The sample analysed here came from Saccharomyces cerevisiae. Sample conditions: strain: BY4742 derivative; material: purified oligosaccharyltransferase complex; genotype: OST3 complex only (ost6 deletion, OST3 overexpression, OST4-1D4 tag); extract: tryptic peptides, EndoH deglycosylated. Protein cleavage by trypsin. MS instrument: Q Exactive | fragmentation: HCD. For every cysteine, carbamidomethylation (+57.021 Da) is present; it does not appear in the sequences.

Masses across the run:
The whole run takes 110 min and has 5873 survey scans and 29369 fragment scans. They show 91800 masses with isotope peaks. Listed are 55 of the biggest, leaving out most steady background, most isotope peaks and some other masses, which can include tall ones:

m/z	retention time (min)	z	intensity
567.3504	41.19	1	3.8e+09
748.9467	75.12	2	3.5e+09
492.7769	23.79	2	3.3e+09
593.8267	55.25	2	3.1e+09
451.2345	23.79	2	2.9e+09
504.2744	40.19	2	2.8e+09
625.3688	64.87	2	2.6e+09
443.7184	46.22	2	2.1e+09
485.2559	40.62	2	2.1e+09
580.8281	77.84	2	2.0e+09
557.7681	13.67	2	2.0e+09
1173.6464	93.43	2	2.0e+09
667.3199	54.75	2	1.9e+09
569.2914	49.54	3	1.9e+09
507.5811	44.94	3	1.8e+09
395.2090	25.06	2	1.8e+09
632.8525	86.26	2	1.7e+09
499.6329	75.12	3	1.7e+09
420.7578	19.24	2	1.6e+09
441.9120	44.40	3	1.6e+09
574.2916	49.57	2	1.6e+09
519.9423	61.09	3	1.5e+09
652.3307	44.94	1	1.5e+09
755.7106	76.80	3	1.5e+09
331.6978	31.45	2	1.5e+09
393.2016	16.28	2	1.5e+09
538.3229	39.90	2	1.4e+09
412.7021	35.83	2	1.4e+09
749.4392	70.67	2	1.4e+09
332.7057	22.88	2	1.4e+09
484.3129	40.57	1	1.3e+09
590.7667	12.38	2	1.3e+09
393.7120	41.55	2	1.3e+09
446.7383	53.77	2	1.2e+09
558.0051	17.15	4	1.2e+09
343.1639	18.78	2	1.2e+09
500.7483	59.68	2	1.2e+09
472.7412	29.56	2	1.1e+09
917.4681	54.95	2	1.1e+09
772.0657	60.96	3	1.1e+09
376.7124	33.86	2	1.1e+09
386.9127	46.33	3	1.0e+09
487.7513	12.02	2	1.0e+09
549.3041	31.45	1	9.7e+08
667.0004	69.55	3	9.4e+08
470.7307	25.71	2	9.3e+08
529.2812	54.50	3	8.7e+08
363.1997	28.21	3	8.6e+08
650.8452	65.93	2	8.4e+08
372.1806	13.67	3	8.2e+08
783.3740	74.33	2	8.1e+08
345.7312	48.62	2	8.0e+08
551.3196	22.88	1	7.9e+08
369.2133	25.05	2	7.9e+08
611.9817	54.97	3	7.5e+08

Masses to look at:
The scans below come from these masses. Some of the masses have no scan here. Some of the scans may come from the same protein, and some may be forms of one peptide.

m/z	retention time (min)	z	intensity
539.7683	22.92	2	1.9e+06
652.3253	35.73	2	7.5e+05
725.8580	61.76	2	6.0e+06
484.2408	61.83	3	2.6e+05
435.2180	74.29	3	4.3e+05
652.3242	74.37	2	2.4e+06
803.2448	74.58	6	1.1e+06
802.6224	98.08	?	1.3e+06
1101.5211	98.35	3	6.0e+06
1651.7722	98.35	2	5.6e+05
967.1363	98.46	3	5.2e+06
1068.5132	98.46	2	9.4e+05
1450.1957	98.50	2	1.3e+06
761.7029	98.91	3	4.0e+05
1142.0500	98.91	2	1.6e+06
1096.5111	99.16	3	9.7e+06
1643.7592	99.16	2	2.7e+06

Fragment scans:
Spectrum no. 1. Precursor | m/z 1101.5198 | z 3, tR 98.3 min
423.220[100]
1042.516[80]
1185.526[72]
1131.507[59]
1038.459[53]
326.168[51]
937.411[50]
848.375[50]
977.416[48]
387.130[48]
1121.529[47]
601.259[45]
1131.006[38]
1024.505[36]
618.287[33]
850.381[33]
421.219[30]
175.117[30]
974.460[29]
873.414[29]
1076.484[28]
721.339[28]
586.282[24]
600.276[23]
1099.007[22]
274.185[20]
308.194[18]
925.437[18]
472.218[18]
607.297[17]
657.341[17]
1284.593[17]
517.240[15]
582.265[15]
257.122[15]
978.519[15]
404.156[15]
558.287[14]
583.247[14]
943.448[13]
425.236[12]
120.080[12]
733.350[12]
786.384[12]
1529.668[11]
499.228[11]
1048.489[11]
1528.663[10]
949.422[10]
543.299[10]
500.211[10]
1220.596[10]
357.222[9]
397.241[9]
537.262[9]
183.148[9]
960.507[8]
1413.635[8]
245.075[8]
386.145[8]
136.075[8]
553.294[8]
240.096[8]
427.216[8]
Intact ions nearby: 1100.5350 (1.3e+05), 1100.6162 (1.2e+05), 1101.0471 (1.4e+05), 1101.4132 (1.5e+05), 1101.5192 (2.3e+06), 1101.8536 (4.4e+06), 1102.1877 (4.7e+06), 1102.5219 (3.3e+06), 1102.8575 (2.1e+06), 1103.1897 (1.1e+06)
Peak identities: 175.117 is y1, 274.185 is y2, 421.219 is y3, 607.297 is y4, 721.339 is y5, 850.381 is y6, 937.411 is y7, 1038.459 is y8, 1185.526 is y9, 1284.593 is y10, 1413.635 is y11, 1528.663 is y12, 977.416 is y15^2, 1131.006 is y18^2, 257.122 is b2, 404.156 is b3, 517.240 is b4, 618.287 is b5, 943.448 is b8, 1042.516 is b9, 357.222 is y3-CH4SO, 543.299 is y4-CH4SO, 657.341 is y5-CH4SO, 786.384 is y6-CH4SO, 873.414 is y7-CH4SO, 974.460 is y8-CH4SO, 1121.529 is y9-CH4SO, 1220.596 is y10-CH4SO, 1099.007 is y18-CH4SO^2, 240.096 is b2-NH3, 386.145 is b3-H2O, 387.130 is b3-NH3, 499.228 is b4-H2O, 500.211 is b4-NH3, 600.276 is b5-H2O, 601.259 is b5-NH3, 925.437 is b8-H2O, 978.519 is b9-CH4SO, 1024.505 is b9-H2O, 245.075 is int(DE), 308.194 is int(PPL), 326.168 is int(PLD), 423.220 is int(PPLD), 425.236 is int(PLDV), 427.216 is int(TPLD), 586.282 is int(PPLDY), 733.350 is int(PPLDYF), 120.080 is F immonium, 136.075 is Y immonium, 1131.507 is y18^2 13C, 1529.668 is y12 13C
Shortlist:
1. QQM(ox)ITPLDVPPLDYFDEVFTSENWM(ox)VR: 99%
Protein: Dolichyl-diphosphooligosaccharide--protein glycosyltransferase subunit STT3 (STT3, P39007)

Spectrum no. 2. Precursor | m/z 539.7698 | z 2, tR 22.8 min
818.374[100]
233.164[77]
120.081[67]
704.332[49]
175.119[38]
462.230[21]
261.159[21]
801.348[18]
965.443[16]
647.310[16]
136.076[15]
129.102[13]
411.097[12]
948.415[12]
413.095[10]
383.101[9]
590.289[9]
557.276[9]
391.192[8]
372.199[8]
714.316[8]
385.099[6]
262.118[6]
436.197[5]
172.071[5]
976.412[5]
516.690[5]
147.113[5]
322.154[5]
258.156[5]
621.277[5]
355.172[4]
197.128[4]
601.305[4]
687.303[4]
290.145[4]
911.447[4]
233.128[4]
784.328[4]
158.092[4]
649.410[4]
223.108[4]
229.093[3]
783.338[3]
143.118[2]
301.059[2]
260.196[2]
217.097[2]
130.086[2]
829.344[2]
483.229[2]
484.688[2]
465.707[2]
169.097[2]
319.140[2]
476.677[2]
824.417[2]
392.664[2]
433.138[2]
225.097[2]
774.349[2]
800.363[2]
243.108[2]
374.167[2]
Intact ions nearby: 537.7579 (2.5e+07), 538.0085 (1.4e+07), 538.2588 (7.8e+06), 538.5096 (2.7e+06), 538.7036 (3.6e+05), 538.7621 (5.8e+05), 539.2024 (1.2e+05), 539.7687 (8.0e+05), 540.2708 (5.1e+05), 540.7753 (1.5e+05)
Peak identities: 175.119 is y1, 290.145 is y2, 391.192 is y3, 462.230 is y4, 590.289 is y5, 647.310 is y6, 704.332 is y7, 818.374 is y8, 965.443 is y9, 483.229 is y9^2, 261.159 is b2, 158.092 is y1-NH3, 374.167 is y3-NH3, 687.303 is y7-NH3, 800.363 is y8-H2O, 801.348 is y8-NH3, 948.415 is y9-NH3, 233.164 is a2, 172.071 is int(NG), 229.093 is int(NGG), 243.108 is int(GGQ), 262.118 is int(FN), 319.140 is int(FNG), 120.081 is F immonium
Shortlist:
1. LFNGGQATDR: 99%
Protein: Dolichyl-diphosphooligosaccharide--protein glycosyltransferase subunit STT3 (STT3, P39007)

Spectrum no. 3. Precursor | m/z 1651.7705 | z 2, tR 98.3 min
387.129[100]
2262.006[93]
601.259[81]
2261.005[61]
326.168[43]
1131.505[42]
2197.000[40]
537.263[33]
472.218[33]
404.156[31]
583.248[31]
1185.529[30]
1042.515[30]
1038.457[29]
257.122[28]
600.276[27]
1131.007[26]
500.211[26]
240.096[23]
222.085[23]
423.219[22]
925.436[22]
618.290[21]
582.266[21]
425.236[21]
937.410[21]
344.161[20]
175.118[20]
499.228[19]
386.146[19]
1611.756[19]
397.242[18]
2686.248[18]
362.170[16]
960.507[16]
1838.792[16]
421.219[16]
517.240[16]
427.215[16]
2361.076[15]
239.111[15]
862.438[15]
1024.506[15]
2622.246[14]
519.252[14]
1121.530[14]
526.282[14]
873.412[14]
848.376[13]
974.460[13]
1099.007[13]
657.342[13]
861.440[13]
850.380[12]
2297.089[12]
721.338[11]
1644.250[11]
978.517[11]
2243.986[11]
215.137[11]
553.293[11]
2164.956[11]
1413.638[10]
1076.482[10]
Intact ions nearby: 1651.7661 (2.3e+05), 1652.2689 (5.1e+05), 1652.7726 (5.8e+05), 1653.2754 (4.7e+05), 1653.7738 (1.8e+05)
The same neutral mass as scan 1, in a different charge state and at about the same time. The peaks in common include that scan's y3, y5, y6, y7, y8, y9, y11 and y18^2.
Peak identities: 175.118 is y1, 421.219 is y3, 721.338 is y5, 850.380 is y6, 937.410 is y7, 1038.457 is y8, 1185.529 is y9, 1413.638 is y11, 1838.792 is y14, 2261.005 is y18, 1131.007 is y18^2, 257.122 is b2, 404.156 is b3, 517.240 is b4, 618.290 is b5, 1042.515 is b9, 657.342 is y5-CH4SO, 873.412 is y7-CH4SO, 974.460 is y8-CH4SO, 1121.530 is y9-CH4SO, 2197.000 is y18-CH4SO, 2243.986 is y18-NH3, 1099.007 is y18-CH4SO^2, 239.111 is b2-H2O, 240.096 is b2-NH3, 386.146 is b3-H2O, 387.129 is b3-NH3, 499.228 is b4-H2O, 500.211 is b4-NH3, 600.276 is b5-H2O, 601.259 is b5-NH3, 925.436 is b8-H2O, 978.517 is b9-CH4SO, 1024.506 is b9-H2O, 215.137 is int(IT), 326.168 is int(PLD), 344.161 is int(M(ox)IT-H2O), 362.170 is int(M(ox)IT), 423.219 is int(PPLD), 425.236 is int(PLDV), 427.215 is int(TPLD), 1131.505 is y18^2 13C, 2262.006 is y18 13C
Shortlist:
1. QQM(ox)ITPLDVPPLDYFDEVFTSENWM(ox)VR: 99%
Protein: Dolichyl-diphosphooligosaccharide--protein glycosyltransferase subunit STT3 (STT3, P39007)

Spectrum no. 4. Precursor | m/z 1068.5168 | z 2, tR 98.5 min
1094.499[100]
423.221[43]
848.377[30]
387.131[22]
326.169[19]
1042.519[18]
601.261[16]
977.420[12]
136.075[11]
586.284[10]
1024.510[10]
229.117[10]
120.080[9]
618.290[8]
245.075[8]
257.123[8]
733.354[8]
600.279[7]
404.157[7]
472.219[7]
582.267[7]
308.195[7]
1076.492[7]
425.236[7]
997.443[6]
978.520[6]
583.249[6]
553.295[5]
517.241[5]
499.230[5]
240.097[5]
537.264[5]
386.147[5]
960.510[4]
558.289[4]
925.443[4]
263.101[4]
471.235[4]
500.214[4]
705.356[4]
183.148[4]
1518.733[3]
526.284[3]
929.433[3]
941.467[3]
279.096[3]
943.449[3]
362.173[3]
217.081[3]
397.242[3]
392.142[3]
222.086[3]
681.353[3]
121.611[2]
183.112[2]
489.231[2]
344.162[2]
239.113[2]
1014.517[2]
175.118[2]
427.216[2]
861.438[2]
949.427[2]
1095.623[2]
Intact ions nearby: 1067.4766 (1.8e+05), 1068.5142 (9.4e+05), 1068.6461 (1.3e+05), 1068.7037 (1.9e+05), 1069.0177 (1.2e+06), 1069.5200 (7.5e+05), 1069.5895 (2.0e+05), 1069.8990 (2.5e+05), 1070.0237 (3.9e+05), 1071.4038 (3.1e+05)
Against scan 3, the neutral mass is about 1166.51 Da lighter. Shared peaks include that scan's b2, b3, b4, b5 and b9. Shifted by that mass: scan 3's y18 to 1094.499 (y9 here).
Peak identities: 997.443 is y8, 1094.499 is y9, 1518.733 is y13, 257.123 is b2, 404.157 is b3, 517.241 is b4, 618.290 is b5, 943.449 is b8, 1042.519 is b9, 229.117 is y2-H2O, 1076.492 is y9-H2O, 239.113 is b2-H2O, 240.097 is b2-NH3, 386.147 is b3-H2O, 387.131 is b3-NH3, 499.230 is b4-H2O, 500.214 is b4-NH3, 600.279 is b5-H2O, 601.261 is b5-NH3, 925.443 is b8-H2O, 978.520 is b9-CH4SO, 1024.510 is b9-H2O, 1014.517 is a9, 217.081 is int(DE-CO), 245.075 is int(DE), 263.101 is int(FD), 279.096 is int(DY), 308.195 is int(PPL), 326.169 is int(PLD), 344.162 is int(M(ox)IT-H2O), 362.173 is int(M(ox)IT), 392.142 is int(FDE), 423.221 is int(PPLD), 425.236 is int(PLDV), 427.216 is int(TPLD), 489.231 is int(PLDY), 586.284 is int(PPLDY), 733.354 is int(PPLDYF), 120.080 is F immonium, 136.075 is Y immonium
Shortlist:
1. QQM(ox)ITPLDVPPLDYFDEV: 90%
Protein: Dolichyl-diphosphooligosaccharide--protein glycosyltransferase subunit STT3 (STT3, P39007)

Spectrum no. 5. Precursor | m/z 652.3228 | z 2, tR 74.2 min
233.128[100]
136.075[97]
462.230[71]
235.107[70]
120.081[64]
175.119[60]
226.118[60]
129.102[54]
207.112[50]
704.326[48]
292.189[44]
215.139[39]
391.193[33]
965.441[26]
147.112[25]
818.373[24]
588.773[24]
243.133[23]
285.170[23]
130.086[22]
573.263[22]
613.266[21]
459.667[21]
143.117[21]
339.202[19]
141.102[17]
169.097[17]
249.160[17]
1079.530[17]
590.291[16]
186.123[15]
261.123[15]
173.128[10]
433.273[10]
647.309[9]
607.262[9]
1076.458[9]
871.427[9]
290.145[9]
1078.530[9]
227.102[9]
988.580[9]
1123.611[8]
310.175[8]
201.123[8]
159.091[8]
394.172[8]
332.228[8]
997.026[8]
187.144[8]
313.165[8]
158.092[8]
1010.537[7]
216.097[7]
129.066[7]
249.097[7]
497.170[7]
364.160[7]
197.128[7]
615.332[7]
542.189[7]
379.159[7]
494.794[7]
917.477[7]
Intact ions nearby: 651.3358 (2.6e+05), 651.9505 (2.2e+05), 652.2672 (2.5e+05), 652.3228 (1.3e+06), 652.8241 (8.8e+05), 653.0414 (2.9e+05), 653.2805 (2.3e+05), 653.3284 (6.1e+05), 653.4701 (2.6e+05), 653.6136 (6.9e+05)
Compared with scan 2, this peptide measures about 225.11 Da heavier. Recurring here: scan 2's y2, y3, y4, y5, y6, y7, y8 and y9.
Peak identities: 175.119 is y1, 290.145 is y2, 391.193 is y3, 462.230 is y4, 590.291 is y5, 647.309 is y6, 704.326 is y7, 818.373 is y8, 965.441 is y9, 1078.530 is y10, 226.118 is b2, 339.202 is b3, 158.092 is y1-NH3, 573.263 is y5-NH3, 120.081 is F immonium
Shortlist:
1. PQLFNGGQATDR: 99%
Protein: Dolichyl-diphosphooligosaccharide--protein glycosyltransferase subunit STT3 (STT3, P39007)

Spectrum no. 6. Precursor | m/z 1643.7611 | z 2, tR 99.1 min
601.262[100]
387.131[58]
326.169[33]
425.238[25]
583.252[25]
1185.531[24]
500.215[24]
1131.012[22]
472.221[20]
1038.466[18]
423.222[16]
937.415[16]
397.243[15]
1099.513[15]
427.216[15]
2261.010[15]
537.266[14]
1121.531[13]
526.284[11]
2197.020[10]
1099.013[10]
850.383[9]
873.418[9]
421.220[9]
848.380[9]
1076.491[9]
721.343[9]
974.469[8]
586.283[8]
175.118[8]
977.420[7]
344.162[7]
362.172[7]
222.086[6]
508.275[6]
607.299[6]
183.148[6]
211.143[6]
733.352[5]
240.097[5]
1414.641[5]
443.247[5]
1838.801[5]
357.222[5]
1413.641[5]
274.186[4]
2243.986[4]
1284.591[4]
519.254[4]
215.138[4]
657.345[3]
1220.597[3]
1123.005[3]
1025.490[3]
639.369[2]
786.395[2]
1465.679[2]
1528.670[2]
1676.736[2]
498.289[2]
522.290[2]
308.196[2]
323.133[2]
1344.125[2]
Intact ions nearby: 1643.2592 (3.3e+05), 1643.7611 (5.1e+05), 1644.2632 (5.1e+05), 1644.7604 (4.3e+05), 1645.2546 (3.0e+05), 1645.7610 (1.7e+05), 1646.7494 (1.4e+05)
Compared with scan 3, the neutral mass is about 16.02 Da lighter. Shared peaks include that scan's y6, y7, y8, y9, y11, y14, y18 and y18^2.
Peak identities: 175.118 is y1, 274.186 is y2, 421.220 is y3, 607.299 is y4, 721.343 is y5, 850.383 is y6, 937.415 is y7, 1038.466 is y8, 1185.531 is y9, 1284.591 is y10, 1413.641 is y11, 1528.670 is y12, 1838.801 is y14, 977.420 is y15^2, 2261.010 is y18, 1131.012 is y18^2, 357.222 is y3-CH4SO, 657.345 is y5-CH4SO, 873.418 is y7-CH4SO, 974.469 is y8-CH4SO, 1121.531 is y9-CH4SO, 1220.597 is y10-CH4SO, 2197.020 is y18-CH4SO, 2243.986 is y18-NH3, 1099.013 is y18-CH4SO^2, 240.097 is b2-NH3, 308.196 is int(PPL), 326.169 is int(PLD), 423.222 is int(PPLD), 425.238 is int(PLDV), 427.216 is int(TPLD), 522.290 is int(PLDVP), 586.283 is int(PPLDY), 733.352 is int(PPLDYF), 1099.513 is y18-CH4SO^2 13C, 1414.641 is y11 13C
Shortlist:
1. QQMITPLDVPPLDYFDEVFTSENWM(ox)VR: 90%
Protein: Dolichyl-diphosphooligosaccharide--protein glycosyltransferase subunit STT3 (STT3, P39007)

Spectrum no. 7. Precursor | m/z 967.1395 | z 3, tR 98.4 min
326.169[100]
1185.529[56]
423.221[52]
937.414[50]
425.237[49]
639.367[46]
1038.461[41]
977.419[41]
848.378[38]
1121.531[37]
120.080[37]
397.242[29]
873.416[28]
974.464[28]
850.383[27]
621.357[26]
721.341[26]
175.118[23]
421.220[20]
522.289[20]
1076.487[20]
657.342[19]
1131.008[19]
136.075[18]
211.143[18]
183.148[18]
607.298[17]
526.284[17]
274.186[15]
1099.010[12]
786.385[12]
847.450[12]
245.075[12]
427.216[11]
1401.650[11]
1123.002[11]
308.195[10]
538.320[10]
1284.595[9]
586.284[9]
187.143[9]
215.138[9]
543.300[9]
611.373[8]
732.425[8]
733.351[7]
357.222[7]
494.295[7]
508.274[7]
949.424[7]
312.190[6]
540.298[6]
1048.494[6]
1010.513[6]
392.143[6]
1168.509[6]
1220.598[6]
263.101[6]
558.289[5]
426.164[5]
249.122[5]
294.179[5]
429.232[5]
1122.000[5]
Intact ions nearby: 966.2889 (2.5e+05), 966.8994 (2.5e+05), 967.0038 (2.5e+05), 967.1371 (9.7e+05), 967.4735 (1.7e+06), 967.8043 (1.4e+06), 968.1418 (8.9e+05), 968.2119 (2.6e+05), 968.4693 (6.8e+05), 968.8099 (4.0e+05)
Compared with scan 6, this peptide measures about 387.11 Da lighter. Recurring here: that scan's y5, y6, y7, y8, y9, y10, y15^2 and y18^2.
Peak identities: 175.118 is y1, 274.186 is y2, 421.220 is y3, 607.298 is y4, 721.341 is y5, 850.383 is y6, 937.414 is y7, 1038.461 is y8, 1185.529 is y9, 1284.595 is y10, 977.419 is y15^2, 1131.008 is y18^2, 215.138 is b2, 312.190 is b3, 540.298 is b5, 639.367 is b6, 357.222 is y3-CH4SO, 543.300 is y4-CH4SO, 657.342 is y5-CH4SO, 786.385 is y6-CH4SO, 873.416 is y7-CH4SO, 974.464 is y8-CH4SO, 1121.531 is y9-CH4SO, 1168.509 is y9-NH3, 1220.598 is y10-CH4SO, 1099.010 is y18-CH4SO^2, 1122.000 is y18-H2O^2, 294.179 is b3-H2O, 522.289 is b5-H2O, 621.357 is b6-H2O, 187.143 is a2, 611.373 is a6, 183.148 is int(PL-CO), 211.143 is int(PL), 245.075 is int(DE), 249.122 is int(FT), 263.101 is int(FD), 308.195 is int(PPL), 326.169 is int(PLD), 392.143 is int(FDE), 423.221 is int(PPLD), 425.237 is int(PLDV), 426.164 is int(DYF), 427.216 is int(TPLD), 586.284 is int(PPLDY), 733.351 is int(PPLDYF), 120.080 is F immonium, 136.075 is Y immonium
Shortlist:
1. ITPLDVPPLDYFDEVFTSENWM(ox)VR: 90%
Protein: Dolichyl-diphosphooligosaccharide--protein glycosyltransferase subunit STT3 (STT3, P39007)

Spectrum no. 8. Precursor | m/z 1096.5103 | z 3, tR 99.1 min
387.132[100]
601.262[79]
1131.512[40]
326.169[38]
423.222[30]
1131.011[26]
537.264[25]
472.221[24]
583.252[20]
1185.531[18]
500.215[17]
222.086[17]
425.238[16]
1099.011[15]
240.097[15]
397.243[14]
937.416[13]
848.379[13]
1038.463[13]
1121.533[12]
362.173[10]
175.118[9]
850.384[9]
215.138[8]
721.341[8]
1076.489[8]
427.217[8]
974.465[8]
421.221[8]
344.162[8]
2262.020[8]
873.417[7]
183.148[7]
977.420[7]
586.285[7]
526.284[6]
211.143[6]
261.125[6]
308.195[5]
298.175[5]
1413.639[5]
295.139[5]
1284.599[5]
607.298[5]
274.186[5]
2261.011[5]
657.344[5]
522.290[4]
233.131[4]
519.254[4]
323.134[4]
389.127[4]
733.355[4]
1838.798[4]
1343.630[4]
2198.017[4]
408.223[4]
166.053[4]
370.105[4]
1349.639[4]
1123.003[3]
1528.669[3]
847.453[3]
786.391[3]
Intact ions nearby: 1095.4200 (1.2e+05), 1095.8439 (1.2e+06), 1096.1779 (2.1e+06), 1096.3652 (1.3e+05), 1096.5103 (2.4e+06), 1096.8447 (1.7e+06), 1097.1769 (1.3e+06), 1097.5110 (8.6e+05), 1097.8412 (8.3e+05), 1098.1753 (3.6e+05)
Relative to scan 6, this peptide measures about 1.00 Da heavier. The peaks in common include that scan's y9, y10, y11, y12, y14, y15^2, y18 and y18^2.
Peak identities: 175.118 is y1, 274.186 is y2, 421.221 is y3, 607.298 is y4, 721.341 is y5, 850.384 is y6, 937.416 is y7, 1038.463 is y8, 1185.531 is y9, 1284.599 is y10, 1413.639 is y11, 1528.669 is y12, 1838.798 is y14, 977.420 is y15^2, 2261.011 is y18, 1131.011 is y18^2, 657.344 is y5-CH4SO, 786.391 is y6-CH4SO, 873.417 is y7-CH4SO, 974.465 is y8-CH4SO, 1121.533 is y9-CH4SO, 1349.639 is y11-CH4SO, 1099.011 is y18-CH4SO^2, 240.097 is b2-H2O, 1131.512 is y18^2 13C, 2262.020 is y18 13C
Shortlist:
1. Q(deam)QMITPLDVPPLDYFDEVFTSENWM(ox)VR: 50%
2. QQ(deam)MITPLDVPPLDYFDEVFTSENWM(ox)VR: 20%
3. QQMITPLDVPPLDYFDEVFTSENWM(ox)VR as its M+1 isotope: 15%
Protein: Dolichyl-diphosphooligosaccharide--protein glycosyltransferase subunit STT3 (STT3, P39007)

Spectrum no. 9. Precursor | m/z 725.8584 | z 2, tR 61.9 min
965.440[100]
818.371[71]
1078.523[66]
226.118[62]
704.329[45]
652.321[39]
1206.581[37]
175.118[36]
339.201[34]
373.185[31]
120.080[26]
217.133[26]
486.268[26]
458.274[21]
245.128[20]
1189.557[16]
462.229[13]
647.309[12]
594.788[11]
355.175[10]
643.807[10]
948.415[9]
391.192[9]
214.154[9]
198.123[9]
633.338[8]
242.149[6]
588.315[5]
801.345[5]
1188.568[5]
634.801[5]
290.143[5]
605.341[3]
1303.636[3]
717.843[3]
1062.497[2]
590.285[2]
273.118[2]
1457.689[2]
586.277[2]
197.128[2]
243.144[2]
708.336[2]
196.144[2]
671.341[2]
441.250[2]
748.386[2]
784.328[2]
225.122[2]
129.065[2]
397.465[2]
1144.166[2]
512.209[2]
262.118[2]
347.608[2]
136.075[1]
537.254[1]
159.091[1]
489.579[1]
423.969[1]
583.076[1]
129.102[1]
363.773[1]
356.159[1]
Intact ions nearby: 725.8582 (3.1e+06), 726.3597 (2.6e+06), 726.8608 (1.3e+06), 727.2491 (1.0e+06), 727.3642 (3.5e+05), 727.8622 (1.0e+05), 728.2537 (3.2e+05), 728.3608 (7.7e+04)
Compared with scan 5, the neutral mass is about 147.07 Da heavier. Recurring here: scan 5's y3, y4, y5, y6, y7, y8, y9 and y10. Shifted by that mass: that scan's b2 to 373.185 (b3 here), b3 to 486.268 (b4 here).
Peak identities: 175.118 is y1, 290.143 is y2, 391.192 is y3, 462.229 is y4, 590.285 is y5, 647.309 is y6, 704.329 is y7, 818.371 is y8, 965.440 is y9, 1078.523 is y10, 1206.581 is y11, 1303.636 is y12, 652.321 is y12^2, 245.128 is b2, 373.185 is b3, 486.268 is b4, 633.338 is b5, 273.118 is y2-NH3, 801.345 is y8-NH3, 948.415 is y9-NH3, 1188.568 is y11-H2O, 1189.557 is y11-NH3, 594.788 is y11-H2O^2, 643.807 is y12-NH3^2, 355.175 is b3-H2O, 356.159 is b3-NH3, 217.133 is a2, 458.274 is a4, 605.341 is a5, 198.123 is int(PQ-CO), 214.154 is int(QL-CO), 226.118 is int(PQ), 242.149 is int(QL), 262.118 is int(FN), 339.201 is int(PQL), 120.080 is F immonium
Shortlist:
1. FPQLFNGGQATDR: 99%
Protein: Dolichyl-diphosphooligosaccharide--protein glycosyltransferase subunit STT3 (STT3, P39007)

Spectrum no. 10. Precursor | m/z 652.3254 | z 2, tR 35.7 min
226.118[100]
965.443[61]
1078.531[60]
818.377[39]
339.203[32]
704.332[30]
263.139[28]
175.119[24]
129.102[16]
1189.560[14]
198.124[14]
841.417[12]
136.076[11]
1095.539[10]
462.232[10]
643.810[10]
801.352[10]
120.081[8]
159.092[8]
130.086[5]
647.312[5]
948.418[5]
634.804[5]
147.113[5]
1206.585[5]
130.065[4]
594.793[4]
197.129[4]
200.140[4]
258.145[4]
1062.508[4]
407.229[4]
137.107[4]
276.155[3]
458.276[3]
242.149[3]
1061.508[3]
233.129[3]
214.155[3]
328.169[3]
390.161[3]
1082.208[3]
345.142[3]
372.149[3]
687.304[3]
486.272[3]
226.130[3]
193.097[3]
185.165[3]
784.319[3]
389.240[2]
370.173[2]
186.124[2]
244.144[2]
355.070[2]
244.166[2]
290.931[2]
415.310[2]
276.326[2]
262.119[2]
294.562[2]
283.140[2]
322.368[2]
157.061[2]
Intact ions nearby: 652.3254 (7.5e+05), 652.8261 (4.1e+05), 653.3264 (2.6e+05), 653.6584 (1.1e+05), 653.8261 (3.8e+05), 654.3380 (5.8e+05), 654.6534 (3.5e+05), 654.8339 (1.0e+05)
Same precursor as scan 5, but 38 min earlier. Recurring here: that scan's b3, y1, y4, y6, y7, y8, y9 and y10.
Peak identities: 175.119 is y1, 462.232 is y4, 647.312 is y6, 704.332 is y7, 818.377 is y8, 965.443 is y9, 1078.531 is y10, 1206.585 is y11, 226.118 is b2, 339.203 is b3, 486.272 is b4, 687.304 is y7-NH3, 801.352 is y8-NH3, 948.418 is y9-NH3, 1061.508 is y10-NH3, 1189.560 is y11-NH3, 594.793 is y11-H2O^2, 198.124 is a2, 458.276 is a4, 643.810 is precursor-NH3^2, 214.155 is int(QL-CO), 242.149 is int(QL), 262.119 is int(FN), 120.081 is F immonium, 1062.508 is y10-NH3 13C
Shortlist:
1. PQLFNGGQATDR: 99%
Protein: Dolichyl-diphosphooligosaccharide--protein glycosyltransferase subunit STT3 (STT3, P39007)

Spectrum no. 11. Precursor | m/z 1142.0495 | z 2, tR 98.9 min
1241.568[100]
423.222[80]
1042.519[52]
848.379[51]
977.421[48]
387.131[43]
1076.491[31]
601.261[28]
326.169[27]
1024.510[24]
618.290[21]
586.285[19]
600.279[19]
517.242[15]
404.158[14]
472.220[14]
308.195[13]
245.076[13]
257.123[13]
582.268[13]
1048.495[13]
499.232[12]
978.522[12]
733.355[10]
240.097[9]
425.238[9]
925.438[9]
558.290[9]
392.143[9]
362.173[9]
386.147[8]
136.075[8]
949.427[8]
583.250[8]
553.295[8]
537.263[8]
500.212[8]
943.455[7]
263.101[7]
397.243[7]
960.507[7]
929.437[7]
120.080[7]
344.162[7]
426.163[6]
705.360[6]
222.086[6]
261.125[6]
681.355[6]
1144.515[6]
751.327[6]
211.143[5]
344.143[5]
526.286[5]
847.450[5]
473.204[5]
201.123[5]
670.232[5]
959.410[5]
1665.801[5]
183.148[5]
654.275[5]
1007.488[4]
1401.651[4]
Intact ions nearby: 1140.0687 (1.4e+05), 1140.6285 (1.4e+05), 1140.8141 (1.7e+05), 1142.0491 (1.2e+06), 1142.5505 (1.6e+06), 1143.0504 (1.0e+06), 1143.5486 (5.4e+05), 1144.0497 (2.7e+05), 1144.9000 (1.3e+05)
Against scan 4, the neutral mass is about 147.07 Da heavier. Shared peaks include that scan's b2, b3, b4, b5, b8 and b9. Shifted by that mass: that scan's y8 to 1144.515 (y9 here), y9 to 1241.568 (y10 here), y13 to 1665.801 (y14 here).
Peak identities: 1144.515 is y9, 1241.568 is y10, 1665.801 is y14, 257.123 is b2, 404.158 is b3, 517.242 is b4, 618.290 is b5, 943.455 is b8, 1042.519 is b9, 240.097 is b2-NH3, 386.147 is b3-H2O, 387.131 is b3-NH3, 499.232 is b4-H2O, 500.212 is b4-NH3, 600.279 is b5-H2O, 601.261 is b5-NH3, 925.438 is b8-H2O, 978.522 is b9-CH4SO, 1024.510 is b9-H2O, 183.148 is int(PL-CO), 211.143 is int(PL), 245.076 is int(DE), 261.125 is int(M(ox)I), 263.101 is int(FD), 308.195 is int(PPL), 326.169 is int(PLD), 344.143 is int(DEV), 344.162 is int(M(ox)IT-H2O), 362.173 is int(M(ox)IT), 392.143 is int(FDE), 423.222 is int(PPLD), 425.238 is int(PLDV), 426.163 is int(DYF), 586.285 is int(PPLDY), 733.355 is int(PPLDYF), 751.327 is int(PLDYFD), 120.080 is F immonium, 136.075 is Y immonium
Shortlist:
1. QQM(ox)ITPLDVPPLDYFDEVF: 90%
Protein: Dolichyl-diphosphooligosaccharide--protein glycosyltransferase subunit STT3 (STT3, P39007)

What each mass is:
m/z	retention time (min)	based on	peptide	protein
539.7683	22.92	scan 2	LFNGGQATDR	STT3
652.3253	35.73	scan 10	PQLFNGGQATDR	STT3
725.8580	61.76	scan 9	FPQLFNGGQATDR	STT3
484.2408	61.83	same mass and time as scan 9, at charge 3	FPQLFNGGQATDR	STT3
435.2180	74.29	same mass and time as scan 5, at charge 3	PQLFNGGQATDR	STT3
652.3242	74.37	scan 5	PQLFNGGQATDR	STT3
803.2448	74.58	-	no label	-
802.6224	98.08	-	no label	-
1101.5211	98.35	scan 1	QQM(ox)ITPLDVPPLDYFDEVFTSENWM(ox)VR	STT3
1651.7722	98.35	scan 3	QQM(ox)ITPLDVPPLDYFDEVFTSENWM(ox)VR	STT3
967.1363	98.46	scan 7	ITPLDVPPLDYFDEVFTSENWM(ox)VR	STT3
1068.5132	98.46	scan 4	QQM(ox)ITPLDVPPLDYFDEV	STT3
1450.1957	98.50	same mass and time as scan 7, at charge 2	ITPLDVPPLDYFDEVFTSENWM(ox)VR	STT3
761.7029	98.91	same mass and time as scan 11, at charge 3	QQM(ox)ITPLDVPPLDYFDEVF	STT3
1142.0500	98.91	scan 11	QQM(ox)ITPLDVPPLDYFDEVF	STT3
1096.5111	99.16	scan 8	Q(deam)QMITPLDVPPLDYFDEVFTSENWM(ox)VR (uncertain)	STT3
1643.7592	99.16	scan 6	QQMITPLDVPPLDYFDEVFTSENWM(ox)VR	STT3

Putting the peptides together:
- Scans 1, 2, 3, 4, 5, 6, 7, 8, 9, 10 and 11: 7 peptides of Dolichyl-diphosphooligosaccharide--protein glycosyltransferase subunit STT3 (STT3, P39007). These scans cover residues 637-649 and 652-678 of its 718 residues.